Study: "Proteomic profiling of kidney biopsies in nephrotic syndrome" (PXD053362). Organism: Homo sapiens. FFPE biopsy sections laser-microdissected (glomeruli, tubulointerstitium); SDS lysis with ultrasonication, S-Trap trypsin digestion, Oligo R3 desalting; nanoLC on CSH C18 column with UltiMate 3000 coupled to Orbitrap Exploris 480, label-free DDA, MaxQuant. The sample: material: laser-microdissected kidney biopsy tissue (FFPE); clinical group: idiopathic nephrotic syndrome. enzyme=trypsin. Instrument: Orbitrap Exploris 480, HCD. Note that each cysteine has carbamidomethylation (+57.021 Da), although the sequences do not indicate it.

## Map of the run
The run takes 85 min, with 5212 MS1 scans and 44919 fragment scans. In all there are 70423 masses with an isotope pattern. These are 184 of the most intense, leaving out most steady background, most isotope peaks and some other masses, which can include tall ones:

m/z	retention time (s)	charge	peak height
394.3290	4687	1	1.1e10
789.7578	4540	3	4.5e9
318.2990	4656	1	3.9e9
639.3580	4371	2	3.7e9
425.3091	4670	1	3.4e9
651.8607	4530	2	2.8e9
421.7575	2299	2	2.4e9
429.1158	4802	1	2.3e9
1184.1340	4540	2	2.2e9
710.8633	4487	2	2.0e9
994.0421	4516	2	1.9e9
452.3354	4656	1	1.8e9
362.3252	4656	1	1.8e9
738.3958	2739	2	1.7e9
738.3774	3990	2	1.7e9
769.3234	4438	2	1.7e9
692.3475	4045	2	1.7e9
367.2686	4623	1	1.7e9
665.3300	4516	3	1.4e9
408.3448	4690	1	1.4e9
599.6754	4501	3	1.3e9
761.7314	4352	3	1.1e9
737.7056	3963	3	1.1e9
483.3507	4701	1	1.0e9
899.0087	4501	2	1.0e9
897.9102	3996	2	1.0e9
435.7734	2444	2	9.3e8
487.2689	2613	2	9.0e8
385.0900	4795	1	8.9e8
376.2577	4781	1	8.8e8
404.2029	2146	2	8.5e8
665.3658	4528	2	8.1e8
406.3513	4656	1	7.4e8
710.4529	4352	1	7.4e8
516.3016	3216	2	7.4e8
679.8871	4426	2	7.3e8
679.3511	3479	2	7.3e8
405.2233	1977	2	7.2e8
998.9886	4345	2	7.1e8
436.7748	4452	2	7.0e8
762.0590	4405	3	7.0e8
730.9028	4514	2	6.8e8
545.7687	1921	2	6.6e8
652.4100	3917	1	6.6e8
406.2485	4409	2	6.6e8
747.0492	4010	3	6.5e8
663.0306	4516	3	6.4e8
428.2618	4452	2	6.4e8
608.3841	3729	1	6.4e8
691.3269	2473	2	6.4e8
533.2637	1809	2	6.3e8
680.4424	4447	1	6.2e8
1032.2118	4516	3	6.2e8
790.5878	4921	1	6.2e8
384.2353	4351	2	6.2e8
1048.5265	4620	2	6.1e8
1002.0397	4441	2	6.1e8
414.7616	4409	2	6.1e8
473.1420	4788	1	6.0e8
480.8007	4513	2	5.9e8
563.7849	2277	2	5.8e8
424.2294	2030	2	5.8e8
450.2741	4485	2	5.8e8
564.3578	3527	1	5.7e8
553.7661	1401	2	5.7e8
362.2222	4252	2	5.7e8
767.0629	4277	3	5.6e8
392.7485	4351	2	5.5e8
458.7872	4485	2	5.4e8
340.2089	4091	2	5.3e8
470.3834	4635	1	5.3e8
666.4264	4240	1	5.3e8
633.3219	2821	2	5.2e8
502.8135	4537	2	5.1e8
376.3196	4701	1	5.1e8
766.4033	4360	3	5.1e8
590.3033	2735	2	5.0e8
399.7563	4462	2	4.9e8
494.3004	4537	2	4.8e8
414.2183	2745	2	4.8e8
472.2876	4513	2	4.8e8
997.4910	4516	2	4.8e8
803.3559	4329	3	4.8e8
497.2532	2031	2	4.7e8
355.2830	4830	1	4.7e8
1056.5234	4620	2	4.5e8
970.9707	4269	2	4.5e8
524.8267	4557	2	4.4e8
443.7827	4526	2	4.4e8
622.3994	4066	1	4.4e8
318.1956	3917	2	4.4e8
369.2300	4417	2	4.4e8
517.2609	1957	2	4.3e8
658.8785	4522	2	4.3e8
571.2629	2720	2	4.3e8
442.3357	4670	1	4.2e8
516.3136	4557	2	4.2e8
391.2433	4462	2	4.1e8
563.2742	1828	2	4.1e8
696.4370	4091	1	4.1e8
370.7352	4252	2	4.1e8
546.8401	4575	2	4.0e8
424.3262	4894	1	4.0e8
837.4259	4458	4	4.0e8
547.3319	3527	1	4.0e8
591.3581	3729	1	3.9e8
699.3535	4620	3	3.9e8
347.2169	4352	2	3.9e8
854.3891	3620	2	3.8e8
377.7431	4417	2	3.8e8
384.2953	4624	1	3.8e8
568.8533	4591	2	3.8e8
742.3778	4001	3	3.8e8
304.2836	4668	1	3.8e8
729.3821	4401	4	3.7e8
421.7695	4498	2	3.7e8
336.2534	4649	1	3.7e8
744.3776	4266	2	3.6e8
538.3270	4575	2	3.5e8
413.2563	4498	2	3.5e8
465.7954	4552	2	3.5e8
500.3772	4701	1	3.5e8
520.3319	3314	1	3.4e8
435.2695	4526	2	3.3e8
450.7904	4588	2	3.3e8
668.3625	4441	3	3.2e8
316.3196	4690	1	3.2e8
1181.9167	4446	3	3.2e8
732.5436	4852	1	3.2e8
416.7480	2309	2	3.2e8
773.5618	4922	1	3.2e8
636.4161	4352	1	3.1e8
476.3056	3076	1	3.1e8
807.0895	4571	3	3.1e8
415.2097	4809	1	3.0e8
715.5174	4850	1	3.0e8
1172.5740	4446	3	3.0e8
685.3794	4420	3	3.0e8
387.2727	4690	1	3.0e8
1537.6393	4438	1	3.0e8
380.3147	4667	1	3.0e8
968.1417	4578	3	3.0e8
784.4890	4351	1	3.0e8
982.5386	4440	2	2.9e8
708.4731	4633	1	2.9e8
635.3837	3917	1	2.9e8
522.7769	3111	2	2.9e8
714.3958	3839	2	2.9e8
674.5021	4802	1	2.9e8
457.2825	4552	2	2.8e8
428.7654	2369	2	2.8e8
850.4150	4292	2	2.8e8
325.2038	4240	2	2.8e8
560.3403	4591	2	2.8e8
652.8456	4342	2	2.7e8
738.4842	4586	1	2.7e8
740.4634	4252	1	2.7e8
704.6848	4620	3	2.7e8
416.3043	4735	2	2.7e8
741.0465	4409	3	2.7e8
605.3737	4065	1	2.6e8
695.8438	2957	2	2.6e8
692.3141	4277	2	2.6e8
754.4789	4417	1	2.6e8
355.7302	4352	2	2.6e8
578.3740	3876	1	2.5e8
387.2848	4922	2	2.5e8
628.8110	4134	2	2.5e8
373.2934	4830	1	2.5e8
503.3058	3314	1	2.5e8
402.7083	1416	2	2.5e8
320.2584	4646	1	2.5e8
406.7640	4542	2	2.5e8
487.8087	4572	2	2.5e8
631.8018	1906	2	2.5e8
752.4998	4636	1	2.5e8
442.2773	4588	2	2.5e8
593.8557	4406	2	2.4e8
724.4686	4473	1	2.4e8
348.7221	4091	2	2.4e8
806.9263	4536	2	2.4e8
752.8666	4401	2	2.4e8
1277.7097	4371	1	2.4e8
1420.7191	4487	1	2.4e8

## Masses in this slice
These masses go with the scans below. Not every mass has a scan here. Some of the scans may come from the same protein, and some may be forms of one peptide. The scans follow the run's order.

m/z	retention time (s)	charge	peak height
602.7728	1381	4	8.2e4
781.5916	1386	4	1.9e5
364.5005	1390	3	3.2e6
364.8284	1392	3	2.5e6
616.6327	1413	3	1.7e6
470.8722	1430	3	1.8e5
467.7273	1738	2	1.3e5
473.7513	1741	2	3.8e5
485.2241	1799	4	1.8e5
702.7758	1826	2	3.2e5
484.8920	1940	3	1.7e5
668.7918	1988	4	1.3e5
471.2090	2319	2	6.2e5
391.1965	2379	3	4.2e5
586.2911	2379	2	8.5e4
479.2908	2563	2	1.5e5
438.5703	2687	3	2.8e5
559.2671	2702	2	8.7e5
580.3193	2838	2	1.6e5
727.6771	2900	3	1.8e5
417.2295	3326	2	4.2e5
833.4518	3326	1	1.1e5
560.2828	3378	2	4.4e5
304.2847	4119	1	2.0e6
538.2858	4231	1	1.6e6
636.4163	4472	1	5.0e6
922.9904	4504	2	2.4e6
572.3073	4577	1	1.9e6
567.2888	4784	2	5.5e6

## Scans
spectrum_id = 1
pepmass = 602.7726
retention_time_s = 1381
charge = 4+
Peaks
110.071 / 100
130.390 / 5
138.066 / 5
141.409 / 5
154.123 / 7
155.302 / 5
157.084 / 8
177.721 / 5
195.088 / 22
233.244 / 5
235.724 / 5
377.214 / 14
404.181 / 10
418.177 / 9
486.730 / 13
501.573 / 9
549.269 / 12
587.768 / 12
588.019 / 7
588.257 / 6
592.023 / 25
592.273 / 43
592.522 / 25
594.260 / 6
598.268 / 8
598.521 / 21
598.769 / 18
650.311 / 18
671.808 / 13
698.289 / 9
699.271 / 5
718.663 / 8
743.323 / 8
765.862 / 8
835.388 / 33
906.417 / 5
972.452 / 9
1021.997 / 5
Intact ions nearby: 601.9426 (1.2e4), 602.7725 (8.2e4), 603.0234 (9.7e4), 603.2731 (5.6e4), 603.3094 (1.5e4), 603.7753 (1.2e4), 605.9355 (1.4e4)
Likeliest peptide: HGQSGSSGHGRQ(deam)GTTHGQTGDTTR
P(correct): 60%
Close rivals: HGQ(deam)SGSSGHGRQGTTHGQTGDTTR - 30%
From: Filaggrin-2 (FLG2, Q5D862), a common contaminant
Assigned peaks for the first candidate: imm H (110.071) | b2 (195.088) | y3 (377.214) | b9++ (418.177) | y9++ (486.730) | y5 (549.269) | y11++ (587.768) | prec-H2O++++ (598.268) | prec-NH3++++ (598.521) | prec-NH3++++ isotope (598.769) | y6 (650.311) | y13-H2O++ (671.808) | b8 (698.289) | y8 (835.388) | y9 (972.452)

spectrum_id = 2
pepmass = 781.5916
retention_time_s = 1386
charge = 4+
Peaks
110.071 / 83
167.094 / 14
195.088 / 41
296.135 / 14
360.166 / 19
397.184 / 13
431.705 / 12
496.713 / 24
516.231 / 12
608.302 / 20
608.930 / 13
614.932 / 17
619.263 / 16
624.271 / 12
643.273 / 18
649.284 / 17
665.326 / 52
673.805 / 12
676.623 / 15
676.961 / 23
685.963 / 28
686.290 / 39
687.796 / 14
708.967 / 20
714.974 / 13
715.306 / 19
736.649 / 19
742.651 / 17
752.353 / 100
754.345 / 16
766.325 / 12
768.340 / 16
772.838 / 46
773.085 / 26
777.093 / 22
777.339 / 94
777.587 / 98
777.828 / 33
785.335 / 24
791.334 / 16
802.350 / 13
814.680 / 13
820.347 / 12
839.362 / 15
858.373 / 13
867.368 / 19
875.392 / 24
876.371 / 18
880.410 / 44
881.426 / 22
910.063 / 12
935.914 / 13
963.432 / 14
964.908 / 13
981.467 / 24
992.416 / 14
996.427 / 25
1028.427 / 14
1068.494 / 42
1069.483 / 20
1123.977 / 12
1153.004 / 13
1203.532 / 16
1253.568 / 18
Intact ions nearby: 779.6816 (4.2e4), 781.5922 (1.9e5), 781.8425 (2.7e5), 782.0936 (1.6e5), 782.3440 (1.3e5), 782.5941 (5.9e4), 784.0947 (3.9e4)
Likeliest peptide: HGTTHGQTGDTSGHSQSGHGQSTQSGSSTTGR
P(correct): 99%
From: Filaggrin-2 (FLG2, Q5D862), a common contaminant
Assigned peaks: imm H (110.071) | a2 (167.094) | b2 (195.088) | b3 (296.135) | b7++ (360.166) | b4 (397.184) | y9-H2O++ (431.705) | b10++ (496.713) | b5-H2O (516.231) | y6 (608.302) | b13++ (619.263) | b19+++ (624.271) | b20+++ (643.273) | y7 (665.326) | b21+++ (685.963) | b14++ (687.796) | b22+++ (714.974) | b22+++ isotope (715.306) | y8 (752.353) | prec-H2O++++ (777.093) | prec-NH3++++ (777.339) | prec-NH3++++ isotope (777.587) | b24+++ (791.334) | y25+++ (802.350) | b25+++ (820.347) | b26+++ (839.362) | b18-H2O++ (858.373) | b18++ (867.368) | y18++ (875.392) | y9 (880.410) | y10-H2O (963.432) | y10 (981.467) | b10 (992.416) | b21++ (1028.427) | y11 (1068.494) | y23++ (1123.977) | y13 (1253.568)

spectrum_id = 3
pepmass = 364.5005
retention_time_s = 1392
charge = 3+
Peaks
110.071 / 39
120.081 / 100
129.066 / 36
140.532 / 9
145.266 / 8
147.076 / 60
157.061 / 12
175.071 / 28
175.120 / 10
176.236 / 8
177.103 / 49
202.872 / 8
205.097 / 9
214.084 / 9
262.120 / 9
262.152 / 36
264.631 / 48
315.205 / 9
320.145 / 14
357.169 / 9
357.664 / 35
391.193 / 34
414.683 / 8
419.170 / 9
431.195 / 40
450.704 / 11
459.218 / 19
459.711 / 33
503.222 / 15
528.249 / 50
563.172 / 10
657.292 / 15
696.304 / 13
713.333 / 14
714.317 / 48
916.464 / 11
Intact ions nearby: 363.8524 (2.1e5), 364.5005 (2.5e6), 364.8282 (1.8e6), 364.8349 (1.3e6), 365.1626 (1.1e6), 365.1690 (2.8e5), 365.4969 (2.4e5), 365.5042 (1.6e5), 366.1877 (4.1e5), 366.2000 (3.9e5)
Likeliest peptide: SSGFGQHESR
P(correct): 99%
From: Filaggrin-2 (FLG2, Q5D862), a common contaminant
Assigned peaks: imm H (110.071) | imm F (120.081) | a2 (147.076) | b2-H2O (157.061) | b2 (175.071) | y1 (175.120) | internal GF-CO (177.103) | internal GF (205.097) | b3-H2O (214.084) | internal GFG (262.120) | y2 (262.152) | y4++ (264.631) | y5-NH3++ (320.145) | y6++ (357.169) | y3 (391.193) | y8-NH3++ (450.704) | y8++ (459.218) | y4 (528.249) | y6-NH3 (696.304) | y6 (713.333)

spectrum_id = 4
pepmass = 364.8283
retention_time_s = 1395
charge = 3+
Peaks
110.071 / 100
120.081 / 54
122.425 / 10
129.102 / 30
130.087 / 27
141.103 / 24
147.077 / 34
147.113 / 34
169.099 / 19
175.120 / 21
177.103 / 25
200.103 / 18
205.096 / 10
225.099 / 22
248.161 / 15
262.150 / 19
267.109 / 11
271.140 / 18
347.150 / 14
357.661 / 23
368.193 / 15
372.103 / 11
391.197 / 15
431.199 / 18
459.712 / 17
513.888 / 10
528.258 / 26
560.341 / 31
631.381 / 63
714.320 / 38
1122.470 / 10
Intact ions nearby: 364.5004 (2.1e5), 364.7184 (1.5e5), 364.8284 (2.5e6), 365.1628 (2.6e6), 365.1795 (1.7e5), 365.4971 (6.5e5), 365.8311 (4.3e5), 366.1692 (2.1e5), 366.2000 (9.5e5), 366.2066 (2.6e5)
Compared with scan 3, the neutral mass is about 0.98 Da heavier. Recurring here: that scan's y1, y2, y3 and y4. Shifted by that mass, divided by the ion's charge: scan 3's y6 to 714.320, y6++ to 357.661, y8++ to 459.712.
Likeliest peptide: SSGFGQ(deam)HESR
P(correct): 98%
From: Filaggrin-2 (FLG2, Q5D862), a common contaminant
Assigned peaks: imm H (110.071) | imm F (120.081) | a2 (147.077) | y1 (175.120) | internal GF-CO (177.103) | internal GF (205.096) | y2 (262.150) | internal Q(deam)H (267.109) | y6++ (357.661) | y3 (391.197) | y7++ (431.199) | y8++ (459.712) | y4 (528.258) | y6 (714.320)

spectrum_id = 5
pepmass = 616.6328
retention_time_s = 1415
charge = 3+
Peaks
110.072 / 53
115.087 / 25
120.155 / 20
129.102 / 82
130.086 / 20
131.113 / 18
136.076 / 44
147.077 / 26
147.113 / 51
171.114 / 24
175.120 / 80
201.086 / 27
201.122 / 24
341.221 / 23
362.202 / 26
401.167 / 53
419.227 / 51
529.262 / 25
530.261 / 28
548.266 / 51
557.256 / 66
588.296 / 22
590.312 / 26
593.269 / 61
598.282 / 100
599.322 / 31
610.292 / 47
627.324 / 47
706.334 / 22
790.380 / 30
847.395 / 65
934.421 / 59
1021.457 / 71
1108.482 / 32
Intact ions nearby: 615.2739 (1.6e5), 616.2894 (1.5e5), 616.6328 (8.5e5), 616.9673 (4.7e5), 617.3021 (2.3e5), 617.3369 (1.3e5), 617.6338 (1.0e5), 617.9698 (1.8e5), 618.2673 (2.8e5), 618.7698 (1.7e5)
Likeliest peptide: LGRQGN(deam)LSSSGNQEGSQK
P(correct): 65%
Close rivals: LGRQ(deam)GNLSSSGNQEGSQK - 25%
From: Filaggrin-2 (FLG2, Q5D862), a common contaminant
Assigned peaks for the first candidate: y1-H2O (129.102) | y1-NH3 (130.086) | y1 (147.113) | b2 (171.114) | internal LS (201.122) | y3 (362.202) | y4 (419.227) | y5-H2O (530.261) | y5 (548.266) | b6-NH3 (610.292) | b6 (627.324) | b14-H2O++ (706.334) | y7 (790.380) | y8 (847.395) | y9 (934.421) | y10 (1021.457) | y11 (1108.482)

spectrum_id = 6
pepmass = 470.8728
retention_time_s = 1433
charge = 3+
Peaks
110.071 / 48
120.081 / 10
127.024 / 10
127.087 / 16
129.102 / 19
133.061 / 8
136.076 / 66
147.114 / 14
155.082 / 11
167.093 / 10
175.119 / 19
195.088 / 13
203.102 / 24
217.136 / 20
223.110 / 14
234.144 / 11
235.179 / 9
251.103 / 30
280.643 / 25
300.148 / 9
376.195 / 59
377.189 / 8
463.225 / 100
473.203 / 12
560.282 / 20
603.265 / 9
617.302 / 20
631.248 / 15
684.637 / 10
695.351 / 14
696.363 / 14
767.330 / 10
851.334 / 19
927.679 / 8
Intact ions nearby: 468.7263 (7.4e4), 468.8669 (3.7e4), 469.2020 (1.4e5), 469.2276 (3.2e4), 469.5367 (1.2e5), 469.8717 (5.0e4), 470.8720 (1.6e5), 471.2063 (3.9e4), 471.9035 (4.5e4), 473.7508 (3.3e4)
Likeliest peptide: DYGHTGYGPSGGSR
P(correct): 90%
From: Filaggrin-2 (FLG2, Q5D862), a common contaminant
Assigned peaks: imm H (110.071) | internal GP-CO (127.087) | imm Y (136.076) | internal GP (155.082) | internal GH-CO (167.093) | y1 (175.119) | internal GH (195.088) | y5-H2O++ (223.110) | a2 (251.103) | y6++ (280.643) | y7-H2O++ (300.148) | y4 (376.195) | y5 (463.225) | y6 (560.282) | y7 (617.302) | b6 (631.248) | b8 (851.334)

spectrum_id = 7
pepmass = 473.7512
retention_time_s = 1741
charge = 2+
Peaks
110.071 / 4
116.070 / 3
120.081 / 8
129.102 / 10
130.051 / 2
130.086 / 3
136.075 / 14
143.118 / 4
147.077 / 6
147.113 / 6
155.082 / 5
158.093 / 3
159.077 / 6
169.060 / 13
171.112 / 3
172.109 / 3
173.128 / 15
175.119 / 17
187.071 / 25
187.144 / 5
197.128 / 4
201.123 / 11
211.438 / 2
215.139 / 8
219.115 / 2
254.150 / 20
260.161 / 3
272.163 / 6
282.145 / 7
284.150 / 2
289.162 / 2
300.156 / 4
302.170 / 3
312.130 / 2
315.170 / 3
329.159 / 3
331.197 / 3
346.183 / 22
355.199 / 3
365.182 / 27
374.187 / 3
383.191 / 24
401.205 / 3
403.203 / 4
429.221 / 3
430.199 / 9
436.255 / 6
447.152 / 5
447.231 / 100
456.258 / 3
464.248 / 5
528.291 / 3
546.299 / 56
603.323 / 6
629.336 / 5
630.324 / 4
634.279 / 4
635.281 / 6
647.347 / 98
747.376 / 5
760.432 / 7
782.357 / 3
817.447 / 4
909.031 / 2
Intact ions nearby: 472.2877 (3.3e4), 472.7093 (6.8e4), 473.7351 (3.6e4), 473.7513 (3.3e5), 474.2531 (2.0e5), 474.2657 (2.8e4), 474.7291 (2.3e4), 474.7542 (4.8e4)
Likeliest peptide: EGITVTGNR
P(correct): 99%
From: Guanylate-binding protein 6 (GBP6, Q6ZN66)
Assigned peaks: internal GI-CO (143.118) | y1-NH3 (158.093) | a2 (159.077) | b2-H2O (169.060) | internal GI (171.112) | internal TV-CO (173.128) | y1 (175.119) | b2 (187.071) | internal IT-CO (187.144) | internal IT-H2O (197.128) | internal TV (201.123) | internal IT (215.139) | a3 (272.163) | b3-H2O (282.145) | y2 (289.162) | b3 (300.156) | internal TVT (302.170) | y6-H2O++ (315.170) | y3-NH3 (329.159) | y3 (346.183) | b4-H2O (383.191) | b4 (401.205) | y4-H2O (429.221) | y4 (447.231) | y5-H2O (528.291) | y5 (546.299) | y6-H2O (629.336) | y6-NH3 (630.324) | y6 (647.347) | y7 (760.432) | y8 (817.447)

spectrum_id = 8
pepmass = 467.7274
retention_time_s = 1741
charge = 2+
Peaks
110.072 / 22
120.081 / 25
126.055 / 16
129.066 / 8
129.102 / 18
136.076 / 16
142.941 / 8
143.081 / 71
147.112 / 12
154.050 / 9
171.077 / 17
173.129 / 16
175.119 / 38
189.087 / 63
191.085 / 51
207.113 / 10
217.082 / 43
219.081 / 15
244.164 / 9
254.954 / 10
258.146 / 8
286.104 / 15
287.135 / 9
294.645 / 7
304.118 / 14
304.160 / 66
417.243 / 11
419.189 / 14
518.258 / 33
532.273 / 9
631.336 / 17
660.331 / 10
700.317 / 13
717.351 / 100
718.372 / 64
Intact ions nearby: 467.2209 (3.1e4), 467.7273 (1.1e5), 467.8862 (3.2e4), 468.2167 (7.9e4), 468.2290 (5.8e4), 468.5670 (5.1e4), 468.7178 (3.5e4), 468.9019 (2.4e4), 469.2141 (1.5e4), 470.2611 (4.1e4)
Likeliest peptide: SESIVDER
P(correct): 99%
From: Filaggrin-2 (FLG2, Q5D862), a common contaminant
Assigned peaks: y1 (175.119) | a2 (189.087) | b2 (217.082) | b3-H2O (286.104) | y2-NH3 (287.135) | b3 (304.118) | y2 (304.160) | y3 (419.189) | y4 (518.258) | y5 (631.336) | y6 (718.372)

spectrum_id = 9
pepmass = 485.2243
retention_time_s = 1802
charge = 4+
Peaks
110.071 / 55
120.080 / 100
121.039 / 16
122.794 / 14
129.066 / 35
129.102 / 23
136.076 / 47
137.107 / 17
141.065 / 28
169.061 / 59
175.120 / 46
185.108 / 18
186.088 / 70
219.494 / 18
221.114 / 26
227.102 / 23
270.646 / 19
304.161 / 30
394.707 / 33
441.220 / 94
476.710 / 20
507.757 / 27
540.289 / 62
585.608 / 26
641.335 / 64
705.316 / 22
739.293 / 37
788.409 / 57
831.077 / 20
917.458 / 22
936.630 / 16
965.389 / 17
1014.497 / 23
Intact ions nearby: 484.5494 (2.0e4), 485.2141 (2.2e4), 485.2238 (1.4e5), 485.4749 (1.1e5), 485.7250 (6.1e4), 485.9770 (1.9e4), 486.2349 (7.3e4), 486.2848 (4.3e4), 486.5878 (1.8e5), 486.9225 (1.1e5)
Likeliest peptide: GQAGSQHEEPEFTVHER
P(correct): 99%
From: Filaggrin-2 (FLG2, Q5D862), a common contaminant
Assigned peaks: imm H (110.071) | imm F (120.080) | internal AG (129.066) | b2-NH3 (169.061) | y1 (175.120) | b2 (186.088) | y3++ (221.114) | internal EP (227.102) | y4++ (270.646) | y2 (304.161) | y6++ (394.707) | y3 (441.220) | y8++ (507.757) | y4 (540.289) | y5 (641.335) | y11++ (705.316) | y6 (788.409) | y7 (917.458) | y8 (1014.497)

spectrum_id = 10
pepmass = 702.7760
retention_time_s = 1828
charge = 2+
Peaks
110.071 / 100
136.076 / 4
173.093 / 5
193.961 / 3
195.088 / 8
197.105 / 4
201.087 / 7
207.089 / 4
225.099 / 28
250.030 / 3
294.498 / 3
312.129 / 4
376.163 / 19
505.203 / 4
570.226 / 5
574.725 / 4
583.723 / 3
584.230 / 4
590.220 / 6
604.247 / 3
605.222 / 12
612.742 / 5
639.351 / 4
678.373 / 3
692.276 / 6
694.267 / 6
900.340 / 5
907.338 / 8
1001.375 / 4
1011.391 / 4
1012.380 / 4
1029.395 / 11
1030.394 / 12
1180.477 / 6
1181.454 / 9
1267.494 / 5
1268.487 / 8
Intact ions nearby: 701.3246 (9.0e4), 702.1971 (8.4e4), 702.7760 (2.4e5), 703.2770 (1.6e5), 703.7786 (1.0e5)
Likeliest peptide: HSSWSEGEEHGY
P(correct): 99%
From: Filaggrin-2 (FLG2, Q5D862), a common contaminant
Assigned peaks: imm H (110.071) | imm Y (136.076) | internal HG (195.088) | a2 (197.105) | b2-H2O (207.089) | b2 (225.099) | b3 (312.129) | y3 (376.163) | y4 (505.203) | b10-H2O++ (574.725) | b10++ (583.723) | b10++ isotope (584.230) | prec-NH3++ (694.267) | b8 (900.340) | y8 (907.338) | b9-H2O (1011.391) | b9 (1029.395) | b9 isotope (1030.394) | y10 (1180.477) | y11 (1267.494)

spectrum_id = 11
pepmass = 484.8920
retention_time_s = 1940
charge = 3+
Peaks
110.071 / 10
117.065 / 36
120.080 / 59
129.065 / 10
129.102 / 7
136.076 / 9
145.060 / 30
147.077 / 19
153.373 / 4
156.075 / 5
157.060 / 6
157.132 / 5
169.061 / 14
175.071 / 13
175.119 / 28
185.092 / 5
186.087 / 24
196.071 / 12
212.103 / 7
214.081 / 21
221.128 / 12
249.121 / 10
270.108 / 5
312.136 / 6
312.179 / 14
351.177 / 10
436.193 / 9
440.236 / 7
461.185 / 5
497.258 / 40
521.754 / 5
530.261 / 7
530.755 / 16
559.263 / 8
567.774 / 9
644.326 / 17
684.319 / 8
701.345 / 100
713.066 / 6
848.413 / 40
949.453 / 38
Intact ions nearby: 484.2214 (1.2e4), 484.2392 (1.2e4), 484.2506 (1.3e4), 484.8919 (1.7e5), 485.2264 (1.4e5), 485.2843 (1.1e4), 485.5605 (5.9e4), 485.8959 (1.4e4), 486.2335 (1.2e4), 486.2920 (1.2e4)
Likeliest peptide: GSSSGQTFGFGQHR
P(correct): 99%
From: Filaggrin-2 (FLG2, Q5D862), a common contaminant
Assigned peaks: imm H (110.071) | a2 (117.065) | imm F (120.080) | b2 (145.060) | internal SS-CO (147.077) | internal SS-H2O (157.060) | internal SS (175.071) | y1 (175.119) | internal GQ (186.087) | b3-H2O (214.081) | internal TF-CO (221.128) | internal TF (249.121) | y2 (312.179) | y6++ (351.177) | y3 (440.236) | y4 (497.258) | y9-H2O++ (530.261) | y9-NH3++ (530.755) | y10-NH3++ (559.263) | y10++ (567.774) | y5 (644.326) | y6-NH3 (684.319) | y6 (701.345) | y7 (848.413) | y8 (949.453)

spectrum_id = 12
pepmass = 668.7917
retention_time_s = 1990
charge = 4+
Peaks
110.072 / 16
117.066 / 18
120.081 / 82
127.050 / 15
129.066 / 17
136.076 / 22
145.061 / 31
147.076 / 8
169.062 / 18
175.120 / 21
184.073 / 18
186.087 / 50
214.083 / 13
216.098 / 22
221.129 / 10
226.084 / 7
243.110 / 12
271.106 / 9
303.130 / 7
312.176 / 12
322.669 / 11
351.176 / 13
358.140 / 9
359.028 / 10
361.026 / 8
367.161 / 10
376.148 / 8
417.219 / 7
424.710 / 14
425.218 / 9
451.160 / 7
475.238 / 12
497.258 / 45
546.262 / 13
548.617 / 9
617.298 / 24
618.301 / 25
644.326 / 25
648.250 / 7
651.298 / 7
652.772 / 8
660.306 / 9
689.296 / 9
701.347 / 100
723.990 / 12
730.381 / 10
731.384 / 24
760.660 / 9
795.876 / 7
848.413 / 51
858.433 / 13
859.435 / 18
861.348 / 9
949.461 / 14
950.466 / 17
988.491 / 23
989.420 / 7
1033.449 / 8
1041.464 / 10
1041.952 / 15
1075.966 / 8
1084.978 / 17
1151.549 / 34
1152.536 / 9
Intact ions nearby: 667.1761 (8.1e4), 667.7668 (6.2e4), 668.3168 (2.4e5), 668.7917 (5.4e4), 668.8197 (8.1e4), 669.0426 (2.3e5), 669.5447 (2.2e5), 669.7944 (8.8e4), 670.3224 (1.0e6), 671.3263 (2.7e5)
Against scan 11, this peptide measures about 1219.48 Da heavier. Recurring here: that scan's y1, y2, y4, y5, y6, y6++, y7 and y8.
Likeliest peptide: GSGSSQSSGYGQHGSSSGQTFGFGQHR
P(correct): 90%
From: Filaggrin-2 (FLG2, Q5D862), a common contaminant
Assigned peaks: imm H (110.072) | a2 (117.066) | imm F (120.081) | b2-H2O (127.050) | imm Y (136.076) | b2 (145.061) | y1 (175.120) | b3-H2O (184.073) | internal GQ (186.087) | internal SQ (216.098) | b4-H2O (271.106) | internal SSQ (303.130) | y2 (312.176) | y5++ (322.669) | y6++ (351.176) | b5-H2O (358.140) | b5 (376.148) | y7++ (424.710) | y8++ (475.238) | y4 (497.258) | y5 (644.326) | y6 (701.347) | y7 (848.413) | y8 (949.461) | y8 isotope (950.466) | y19-NH3++ (989.420) | y20++ (1041.464) | y21-H2O++ (1075.966) | y21++ (1084.978)

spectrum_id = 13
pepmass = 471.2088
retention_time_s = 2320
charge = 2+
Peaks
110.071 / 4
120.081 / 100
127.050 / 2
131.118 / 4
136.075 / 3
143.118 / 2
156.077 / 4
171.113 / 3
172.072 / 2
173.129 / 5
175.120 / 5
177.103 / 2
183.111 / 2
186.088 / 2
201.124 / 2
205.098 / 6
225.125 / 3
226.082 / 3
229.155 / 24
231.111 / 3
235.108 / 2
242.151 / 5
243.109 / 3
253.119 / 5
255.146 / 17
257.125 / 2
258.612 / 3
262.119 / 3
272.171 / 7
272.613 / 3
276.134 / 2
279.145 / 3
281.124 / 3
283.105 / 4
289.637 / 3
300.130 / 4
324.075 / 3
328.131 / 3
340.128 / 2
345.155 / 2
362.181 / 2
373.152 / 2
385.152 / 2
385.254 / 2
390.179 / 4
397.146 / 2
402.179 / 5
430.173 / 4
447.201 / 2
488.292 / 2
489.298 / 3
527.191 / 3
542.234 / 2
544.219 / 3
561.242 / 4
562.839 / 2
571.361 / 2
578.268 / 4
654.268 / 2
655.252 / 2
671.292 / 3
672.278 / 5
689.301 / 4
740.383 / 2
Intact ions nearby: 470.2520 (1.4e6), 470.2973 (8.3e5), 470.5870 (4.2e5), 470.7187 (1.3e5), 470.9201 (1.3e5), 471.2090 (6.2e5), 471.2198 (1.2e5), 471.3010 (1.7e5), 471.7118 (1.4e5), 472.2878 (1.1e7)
Likeliest peptide: FGGQGNQFS
P(correct): 99%
From: Filaggrin-2 (FLG2, Q5D862), a common contaminant
Assigned peaks: imm F (120.081) | internal GN (172.072) | a2 (177.103) | internal GQ (186.088) | b2 (205.098) | y2-H2O (235.108) | internal NQ (243.109) | y2 (253.119) | b3 (262.119) | internal QF (276.134) | internal QGN (300.130) | a4 (362.181) | b4-NH3 (373.152) | b4 (390.179) | b5-NH3 (430.173) | b5 (447.201) | b6-NH3 (544.219) | b6 (561.242) | b7-H2O (671.292) | b7-NH3 (672.278) | b7 (689.301)

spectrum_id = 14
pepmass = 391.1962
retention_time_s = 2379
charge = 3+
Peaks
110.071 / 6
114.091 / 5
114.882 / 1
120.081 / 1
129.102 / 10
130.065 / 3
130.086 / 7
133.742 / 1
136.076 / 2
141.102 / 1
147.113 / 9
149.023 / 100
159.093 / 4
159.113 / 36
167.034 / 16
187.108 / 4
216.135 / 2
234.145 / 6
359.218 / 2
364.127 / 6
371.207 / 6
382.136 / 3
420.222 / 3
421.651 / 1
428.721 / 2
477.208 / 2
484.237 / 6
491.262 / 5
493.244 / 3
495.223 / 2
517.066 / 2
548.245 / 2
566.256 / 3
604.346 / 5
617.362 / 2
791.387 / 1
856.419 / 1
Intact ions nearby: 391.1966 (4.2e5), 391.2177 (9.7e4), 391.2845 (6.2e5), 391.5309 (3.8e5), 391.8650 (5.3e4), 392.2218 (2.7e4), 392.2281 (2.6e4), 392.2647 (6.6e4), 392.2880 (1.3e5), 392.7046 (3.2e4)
Likeliest peptide: SVEDHLAWSK
P(correct): 99%
From: Peroxiredoxin-6 (PRDX6, P30041)
Assigned peaks: imm H (110.071) | y1-H2O (129.102) | y1-NH3 (130.086) | y1 (147.113) | imm W (159.093) | a2 (159.113) | b2 (187.108) | y2-H2O (216.135) | y2 (234.145) | internal EDH-H2O (364.127) | y6++ (371.207) | internal EDH (382.136) | y3 (420.222) | y7++ (428.721) | y8-H2O++ (484.237) | y4 (491.262) | y8++ (493.244) | internal EDHL (495.223) | y5 (604.346)

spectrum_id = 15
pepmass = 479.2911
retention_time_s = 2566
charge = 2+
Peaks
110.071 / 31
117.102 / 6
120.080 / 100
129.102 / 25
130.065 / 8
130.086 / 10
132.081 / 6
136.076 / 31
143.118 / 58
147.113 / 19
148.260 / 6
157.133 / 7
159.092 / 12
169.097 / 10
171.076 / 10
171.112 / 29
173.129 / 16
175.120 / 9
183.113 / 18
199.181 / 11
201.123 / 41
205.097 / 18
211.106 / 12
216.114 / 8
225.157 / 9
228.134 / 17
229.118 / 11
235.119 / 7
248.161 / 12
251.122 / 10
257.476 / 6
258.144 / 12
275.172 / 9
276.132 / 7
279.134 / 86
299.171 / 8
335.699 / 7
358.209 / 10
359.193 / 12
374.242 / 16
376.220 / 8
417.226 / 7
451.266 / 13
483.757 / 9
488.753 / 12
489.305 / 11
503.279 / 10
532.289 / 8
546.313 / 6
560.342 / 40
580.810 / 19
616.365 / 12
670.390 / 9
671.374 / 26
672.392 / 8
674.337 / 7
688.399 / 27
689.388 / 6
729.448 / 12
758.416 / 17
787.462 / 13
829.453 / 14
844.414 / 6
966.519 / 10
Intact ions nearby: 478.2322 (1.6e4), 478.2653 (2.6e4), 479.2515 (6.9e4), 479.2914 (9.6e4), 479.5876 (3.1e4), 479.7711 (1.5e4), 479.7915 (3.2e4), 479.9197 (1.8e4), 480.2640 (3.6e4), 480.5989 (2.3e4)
Likeliest peptide: GLVQALQTK
P(correct): 99%
From: Fatty acid synthase (FASN, P49327)
Assigned peaks: y1-H2O (129.102) | y1-NH3 (130.086) | a2 (143.118) | y1 (147.113) | b2 (171.112) | y2 (248.161) | internal VQA (299.171) | y6-H2O++ (335.699) | y3-H2O (358.209) | y3-NH3 (359.193) | y3 (376.220) | b5-H2O (451.266) | y4 (489.305) | y5 (560.342) | y6-H2O (670.390) | y6-NH3 (671.374) | y6 (688.399) | y7 (787.462)

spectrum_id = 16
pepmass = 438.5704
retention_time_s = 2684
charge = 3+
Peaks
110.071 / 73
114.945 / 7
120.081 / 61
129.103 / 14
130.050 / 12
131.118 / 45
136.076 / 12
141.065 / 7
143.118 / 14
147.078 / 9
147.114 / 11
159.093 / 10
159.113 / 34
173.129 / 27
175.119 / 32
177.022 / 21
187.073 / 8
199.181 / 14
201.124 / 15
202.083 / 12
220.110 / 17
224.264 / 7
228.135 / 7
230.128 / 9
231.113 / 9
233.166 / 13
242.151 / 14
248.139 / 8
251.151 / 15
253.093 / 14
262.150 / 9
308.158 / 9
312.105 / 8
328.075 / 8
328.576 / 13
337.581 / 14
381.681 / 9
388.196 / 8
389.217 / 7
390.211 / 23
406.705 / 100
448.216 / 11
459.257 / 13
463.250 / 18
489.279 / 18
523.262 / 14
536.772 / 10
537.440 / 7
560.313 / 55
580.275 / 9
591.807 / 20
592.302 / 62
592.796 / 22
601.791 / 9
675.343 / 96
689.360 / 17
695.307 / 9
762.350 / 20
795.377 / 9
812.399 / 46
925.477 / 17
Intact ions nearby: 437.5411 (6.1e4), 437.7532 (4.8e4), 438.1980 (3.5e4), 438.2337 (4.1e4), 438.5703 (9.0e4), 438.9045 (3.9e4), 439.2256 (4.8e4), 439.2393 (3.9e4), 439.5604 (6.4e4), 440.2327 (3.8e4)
Likeliest peptide: LQFLHDAVQSR
P(correct): 99%
From: NTPase KAP family P-loop domain-containing protein 1 (NKPD1, Q17RQ9)
Assigned peaks: imm H (110.071) | imm F (120.081) | y1 (175.119) | internal DA (187.073) | internal VQ (228.135) | b2 (242.151) | internal LH (251.151) | internal HD (253.093) | y2 (262.150) | b3 (389.217) | y3 (390.211) | y7++ (406.705) | y8++ (463.250) | y4 (489.279) | y9++ (536.772) | y5 (560.313) | y10-H2O++ (591.807) | y10-NH3++ (592.302) | y6 (675.343) | y7-NH3 (795.377) | y7 (812.399) | y8 (925.477)

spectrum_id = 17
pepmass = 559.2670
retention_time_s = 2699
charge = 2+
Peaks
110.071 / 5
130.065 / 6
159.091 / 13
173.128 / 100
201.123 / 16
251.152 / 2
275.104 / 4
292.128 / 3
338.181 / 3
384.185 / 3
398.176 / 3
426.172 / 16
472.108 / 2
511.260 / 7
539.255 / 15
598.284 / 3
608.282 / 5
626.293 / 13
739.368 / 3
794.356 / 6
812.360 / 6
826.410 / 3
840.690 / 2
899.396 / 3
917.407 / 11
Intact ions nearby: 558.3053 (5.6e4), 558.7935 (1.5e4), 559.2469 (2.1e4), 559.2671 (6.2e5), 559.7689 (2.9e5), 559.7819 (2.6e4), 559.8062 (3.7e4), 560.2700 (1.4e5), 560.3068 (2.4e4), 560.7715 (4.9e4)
Likeliest peptide: SISNSHLSWS
P(correct): 75%
Close rivals: other - 25%
From: Filaggrin-2 (FLG2, Q5D862), a common contaminant, if the peptide is right
Assigned peaks: imm H (110.071) | imm W (159.091) | a2 (173.128) | b2 (201.123) | internal HL (251.152) | y2 (292.128) | internal SHL (338.181) | b4-H2O (384.185) | internal SNSH (426.172) | b6-H2O (608.282) | b6 (626.293) | b7 (739.368) | y7-H2O (812.360) | b8 (826.410) | y8-H2O (899.396) | y8 (917.407)

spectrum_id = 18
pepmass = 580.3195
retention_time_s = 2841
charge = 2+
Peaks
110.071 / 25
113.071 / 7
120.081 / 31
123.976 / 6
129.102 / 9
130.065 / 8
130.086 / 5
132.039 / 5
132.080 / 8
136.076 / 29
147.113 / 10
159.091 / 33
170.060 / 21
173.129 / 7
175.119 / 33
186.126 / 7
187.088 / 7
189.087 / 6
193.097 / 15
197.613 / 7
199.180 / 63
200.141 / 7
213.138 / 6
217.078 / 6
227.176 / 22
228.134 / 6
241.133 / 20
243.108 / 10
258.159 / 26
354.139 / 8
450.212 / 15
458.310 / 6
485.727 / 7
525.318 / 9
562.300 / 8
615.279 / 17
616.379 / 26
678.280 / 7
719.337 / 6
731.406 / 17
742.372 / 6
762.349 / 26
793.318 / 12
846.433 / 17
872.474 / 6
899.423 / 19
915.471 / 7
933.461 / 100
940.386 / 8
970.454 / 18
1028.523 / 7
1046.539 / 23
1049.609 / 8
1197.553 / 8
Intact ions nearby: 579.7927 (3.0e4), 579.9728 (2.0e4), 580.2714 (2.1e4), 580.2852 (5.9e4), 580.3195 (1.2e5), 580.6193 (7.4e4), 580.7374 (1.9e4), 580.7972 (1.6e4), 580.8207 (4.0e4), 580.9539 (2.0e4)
Likeliest peptide: ILSDDGTVALR
P(correct): 99%
From: Prolyl endopeptidase (PREP, P48147)
Assigned peaks: y1 (175.119) | a2 (199.180) | b2 (227.176) | y4 (458.310) | y6 (616.379) | y7 (731.406) | y8 (846.433) | y9 (933.461) | y10 (1046.539)

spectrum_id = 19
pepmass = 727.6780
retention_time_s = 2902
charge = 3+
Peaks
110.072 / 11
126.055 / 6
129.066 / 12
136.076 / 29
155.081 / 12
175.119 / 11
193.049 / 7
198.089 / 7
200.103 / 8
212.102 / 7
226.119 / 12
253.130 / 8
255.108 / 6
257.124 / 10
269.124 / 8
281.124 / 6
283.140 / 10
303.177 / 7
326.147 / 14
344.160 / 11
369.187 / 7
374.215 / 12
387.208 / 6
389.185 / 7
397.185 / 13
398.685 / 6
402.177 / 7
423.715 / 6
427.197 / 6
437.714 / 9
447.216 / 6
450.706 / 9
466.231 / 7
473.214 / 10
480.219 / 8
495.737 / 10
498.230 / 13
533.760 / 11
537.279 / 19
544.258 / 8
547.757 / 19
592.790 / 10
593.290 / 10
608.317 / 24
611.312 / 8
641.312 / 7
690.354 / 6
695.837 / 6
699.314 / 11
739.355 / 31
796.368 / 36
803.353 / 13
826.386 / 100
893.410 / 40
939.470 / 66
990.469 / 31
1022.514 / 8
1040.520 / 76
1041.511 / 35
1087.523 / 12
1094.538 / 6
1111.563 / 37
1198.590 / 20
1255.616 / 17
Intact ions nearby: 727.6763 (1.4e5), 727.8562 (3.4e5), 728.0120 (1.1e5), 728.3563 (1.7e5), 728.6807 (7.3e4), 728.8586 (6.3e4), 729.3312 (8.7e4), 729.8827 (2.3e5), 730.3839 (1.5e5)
Likeliest peptide: YGPQYGHPPPPPPPPEYGPH
P(correct): 99%
From: Heterogeneous nuclear ribonucleoprotein L (HNRNPL, P14866)
Assigned peaks: imm H (110.072) | imm Y (136.076) | y2 (253.130) | internal GPQ (283.140) | internal PQY (389.185) | y7++ (398.685) | b7++ (402.177) | y8++ (447.216) | b8++ (450.706) | y4 (473.214) | y9++ (495.737) | y10++ (544.258) | b10++ (547.757) | y11++ (592.790) | y11++ isotope (593.290) | y12++ (641.312) | y6 (699.314) | y7 (796.368) | b7 (803.353) | y8 (893.410) | y9 (990.469) | y10 (1087.523)

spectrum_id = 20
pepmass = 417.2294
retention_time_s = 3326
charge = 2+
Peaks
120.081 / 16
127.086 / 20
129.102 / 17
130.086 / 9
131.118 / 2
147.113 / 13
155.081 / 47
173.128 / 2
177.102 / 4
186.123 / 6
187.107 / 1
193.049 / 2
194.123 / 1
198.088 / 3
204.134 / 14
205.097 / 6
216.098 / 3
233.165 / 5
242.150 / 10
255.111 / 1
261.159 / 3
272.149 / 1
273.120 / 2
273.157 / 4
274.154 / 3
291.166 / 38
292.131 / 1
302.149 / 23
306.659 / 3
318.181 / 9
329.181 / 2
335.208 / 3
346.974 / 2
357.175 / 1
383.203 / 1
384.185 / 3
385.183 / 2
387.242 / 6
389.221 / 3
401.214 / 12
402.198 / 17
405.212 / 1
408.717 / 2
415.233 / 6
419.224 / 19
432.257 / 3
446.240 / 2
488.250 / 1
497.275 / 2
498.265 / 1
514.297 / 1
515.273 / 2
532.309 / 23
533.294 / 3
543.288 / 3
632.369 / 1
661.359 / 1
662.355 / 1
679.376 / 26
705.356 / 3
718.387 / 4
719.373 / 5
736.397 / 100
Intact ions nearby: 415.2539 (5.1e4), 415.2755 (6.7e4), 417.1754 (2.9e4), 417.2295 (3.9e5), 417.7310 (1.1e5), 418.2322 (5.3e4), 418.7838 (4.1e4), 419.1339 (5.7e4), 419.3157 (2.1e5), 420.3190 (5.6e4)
Likeliest peptide: PGFLQSGK
P(correct): 99%
From: Protein S100-P (S100P, P25815)
Assigned peaks: imm F (120.081) | a2 (127.086) | y1-H2O (129.102) | y1-NH3 (130.086) | y1 (147.113) | b2 (155.081) | internal GF-CO (177.102) | y2-H2O (186.123) | y2-NH3 (187.107) | internal QS-H2O (198.088) | y2 (204.134) | internal GF (205.097) | internal QS (216.098) | internal FL-CO (233.165) | internal LQ (242.150) | internal QSG-H2O (255.111) | internal FL (261.159) | internal QSG (273.120) | y3-H2O (273.157) | a3 (274.154) | y3 (291.166) | b3 (302.149) | internal GFL (318.181) | internal LQS (329.181) | internal FLQ (389.221) | y4-H2O (401.214) | y4-NH3 (402.198) | prec-NH3++ (408.717) | b4 (415.233) | y4 (419.224) | internal GFLQ (446.240) | y5-H2O (514.297) | y5 (532.309) | b5 (543.288) | y6-NH3 (662.355) | y6 (679.376) | y7-H2O (718.387) | y7-NH3 (719.373) | y7 (736.397)

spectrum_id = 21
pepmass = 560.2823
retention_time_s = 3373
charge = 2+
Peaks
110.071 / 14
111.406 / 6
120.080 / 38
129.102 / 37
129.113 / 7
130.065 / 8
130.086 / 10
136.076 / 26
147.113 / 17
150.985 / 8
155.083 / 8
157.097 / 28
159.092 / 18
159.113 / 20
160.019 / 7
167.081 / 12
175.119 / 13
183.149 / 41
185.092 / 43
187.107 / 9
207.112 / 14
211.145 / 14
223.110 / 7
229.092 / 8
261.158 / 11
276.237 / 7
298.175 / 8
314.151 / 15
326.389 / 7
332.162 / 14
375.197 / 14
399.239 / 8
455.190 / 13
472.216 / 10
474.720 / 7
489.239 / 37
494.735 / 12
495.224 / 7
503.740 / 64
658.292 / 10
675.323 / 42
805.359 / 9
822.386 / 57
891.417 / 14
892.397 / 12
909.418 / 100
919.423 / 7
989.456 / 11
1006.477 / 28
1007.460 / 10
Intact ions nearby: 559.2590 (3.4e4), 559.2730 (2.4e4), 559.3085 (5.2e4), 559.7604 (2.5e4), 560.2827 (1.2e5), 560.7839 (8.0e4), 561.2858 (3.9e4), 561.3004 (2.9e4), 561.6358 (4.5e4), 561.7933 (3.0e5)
Likeliest peptide: LPSFWNNNK
P(correct): 99%
From: Carboxypeptidase M (CPM, P14384)
Assigned peaks: imm F (120.080) | y1-H2O (129.102) | y1-NH3 (130.086) | y1 (147.113) | internal PS-CO (157.097) | imm W (159.092) | internal PS-H2O (167.081) | a2 (183.149) | internal PS (185.092) | b2 (211.145) | internal NN (229.092) | y2 (261.158) | b3 (298.175) | internal PSF-H2O (314.151) | internal PSF (332.162) | y3 (375.197) | y4-NH3 (472.216) | y4 (489.239) | y8-H2O++ (494.735) | y8-NH3++ (495.224) | y8++ (503.740) | y5-NH3 (658.292) | y5 (675.323) | y6-NH3 (805.359) | y6 (822.386) | y7-H2O (891.417) | y7-NH3 (892.397) | y7 (909.418) | y8-NH3 (989.456) | y8 (1006.477)

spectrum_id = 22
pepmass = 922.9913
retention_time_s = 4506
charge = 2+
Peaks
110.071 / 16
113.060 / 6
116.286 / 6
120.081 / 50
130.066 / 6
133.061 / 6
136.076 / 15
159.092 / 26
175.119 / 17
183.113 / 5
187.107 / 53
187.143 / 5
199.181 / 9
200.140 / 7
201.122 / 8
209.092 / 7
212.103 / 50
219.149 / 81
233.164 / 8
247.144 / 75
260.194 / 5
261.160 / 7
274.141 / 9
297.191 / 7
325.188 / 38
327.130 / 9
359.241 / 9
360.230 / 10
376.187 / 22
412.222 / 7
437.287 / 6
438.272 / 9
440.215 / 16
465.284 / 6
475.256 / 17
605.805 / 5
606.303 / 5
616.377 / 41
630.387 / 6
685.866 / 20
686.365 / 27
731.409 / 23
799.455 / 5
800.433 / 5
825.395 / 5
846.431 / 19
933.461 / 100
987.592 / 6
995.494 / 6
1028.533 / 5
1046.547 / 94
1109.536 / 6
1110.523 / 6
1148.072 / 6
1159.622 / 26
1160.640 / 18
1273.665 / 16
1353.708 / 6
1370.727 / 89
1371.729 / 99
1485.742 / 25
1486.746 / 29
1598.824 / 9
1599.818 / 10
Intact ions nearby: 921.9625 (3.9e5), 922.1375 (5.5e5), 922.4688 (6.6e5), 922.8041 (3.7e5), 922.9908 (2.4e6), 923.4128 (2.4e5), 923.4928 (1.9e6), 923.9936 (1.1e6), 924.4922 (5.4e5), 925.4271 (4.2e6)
Against scan 18, the neutral mass is about 685.34 Da heavier. The peaks in common include scan 18's y1, y6, y7, y8, y9 and y10.
Likeliest peptide: VFLDPNILSDDGTVALR
P(correct): 99%
From: Prolyl endopeptidase (PREP, P48147)
Assigned peaks: imm F (120.081) | y1 (175.119) | internal LS-H2O (183.113) | internal LS (201.122) | internal PN (212.103) | a2 (219.149) | internal FL-CO (233.164) | b2 (247.144) | internal FL (261.160) | internal PNI (325.188) | internal DPN (327.130) | y3 (359.241) | b3 (360.230) | internal FLD (376.187) | internal PNIL (438.272) | internal LDPN (440.215) | b4 (475.256) | y6 (616.377) | y13++ (685.866) | y13++ isotope (686.365) | y7 (731.409) | y8 (846.431) | y9 (933.461) | y10-H2O (1028.533) | y10 (1046.547) | y11 (1159.622) | y12 (1273.665) | y13-NH3 (1353.708) | y13 (1370.727) | y13 isotope (1371.729) | y14 (1485.742) | b14 (1486.746) | y15 (1598.824) | y15 isotope (1599.818)

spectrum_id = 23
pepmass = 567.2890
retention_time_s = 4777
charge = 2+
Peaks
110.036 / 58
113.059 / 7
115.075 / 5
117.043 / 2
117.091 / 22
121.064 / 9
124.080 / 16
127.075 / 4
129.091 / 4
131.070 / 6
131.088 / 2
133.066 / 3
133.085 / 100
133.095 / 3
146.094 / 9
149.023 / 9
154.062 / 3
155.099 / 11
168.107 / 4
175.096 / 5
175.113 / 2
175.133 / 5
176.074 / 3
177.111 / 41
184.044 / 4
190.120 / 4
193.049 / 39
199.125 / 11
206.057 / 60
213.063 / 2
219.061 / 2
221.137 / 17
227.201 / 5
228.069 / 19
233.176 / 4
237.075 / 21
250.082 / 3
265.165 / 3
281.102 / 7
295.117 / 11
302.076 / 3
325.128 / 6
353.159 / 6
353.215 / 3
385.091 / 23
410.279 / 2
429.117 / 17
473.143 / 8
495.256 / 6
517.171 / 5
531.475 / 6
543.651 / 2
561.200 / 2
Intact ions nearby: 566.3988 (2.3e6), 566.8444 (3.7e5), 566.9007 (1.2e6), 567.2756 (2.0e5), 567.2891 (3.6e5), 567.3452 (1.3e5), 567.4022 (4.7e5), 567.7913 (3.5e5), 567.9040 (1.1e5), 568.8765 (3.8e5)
Likeliest peptide: no reliable match

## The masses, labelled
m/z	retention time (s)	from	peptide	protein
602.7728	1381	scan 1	HGQSGSSGHGRQ(deam)GTTHGQTGDTTR (uncertain)	FLG2, a contaminant
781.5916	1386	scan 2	HGTTHGQTGDTSGHSQSGHGQSTQSGSSTTGR	FLG2, a contaminant
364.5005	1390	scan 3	SSGFGQHESR	FLG2, a contaminant
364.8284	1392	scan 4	SSGFGQ(deam)HESR	FLG2, a contaminant
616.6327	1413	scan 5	LGRQGN(deam)LSSSGNQEGSQK (uncertain)	FLG2, a contaminant
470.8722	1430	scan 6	DYGHTGYGPSGGSR	FLG2, a contaminant
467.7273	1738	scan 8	SESIVDER	FLG2, a contaminant
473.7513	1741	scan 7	EGITVTGNR	GBP6
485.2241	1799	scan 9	GQAGSQHEEPEFTVHER	FLG2, a contaminant
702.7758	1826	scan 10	HSSWSEGEEHGY	FLG2, a contaminant
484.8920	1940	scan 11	GSSSGQTFGFGQHR	FLG2, a contaminant
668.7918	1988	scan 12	GSGSSQSSGYGQHGSSSGQTFGFGQHR	FLG2, a contaminant
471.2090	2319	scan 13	FGGQGNQFS	FLG2, a contaminant
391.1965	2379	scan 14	SVEDHLAWSK	PRDX6
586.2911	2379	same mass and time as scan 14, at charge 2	SVEDHLAWSK	PRDX6
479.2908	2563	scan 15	GLVQALQTK	FASN
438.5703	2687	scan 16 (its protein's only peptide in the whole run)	LQFLHDAVQSR	NKPD1 (rests on one peptide)
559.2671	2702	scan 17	SISNSHLSWS (uncertain)	FLG2, a contaminant, if the peptide is right
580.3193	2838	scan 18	ILSDDGTVALR	PREP
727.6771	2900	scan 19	YGPQYGHPPPPPPPPEYGPH	HNRNPL
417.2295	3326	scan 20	PGFLQSGK	S100P
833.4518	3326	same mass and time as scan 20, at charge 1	PGFLQSGK	S100P
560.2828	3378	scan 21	LPSFWNNNK	CPM
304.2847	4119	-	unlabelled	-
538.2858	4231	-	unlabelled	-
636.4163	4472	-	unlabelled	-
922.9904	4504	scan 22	VFLDPNILSDDGTVALR	PREP
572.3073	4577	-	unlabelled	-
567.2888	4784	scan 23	unlabelled	-

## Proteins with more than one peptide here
- Scans 1, 2, 3, 4, 5, 6, 8, 9, 10, 11, 12 and 13: 11 peptides of Filaggrin-2 (FLG2, Q5D862), a common contaminant. These scans cover residues 131-142, 162-179, 303-311, 528-537, 926-952, 1600-1616, 1836-1875, 2208-2231 and 2355-2368 of its 2391 residues. Scan 17 may belong here too.
- Scans 18 and 22: 2 peptides of Prolyl endopeptidase (PREP, P48147). These scans cover residues 112-128 of its 710 residues.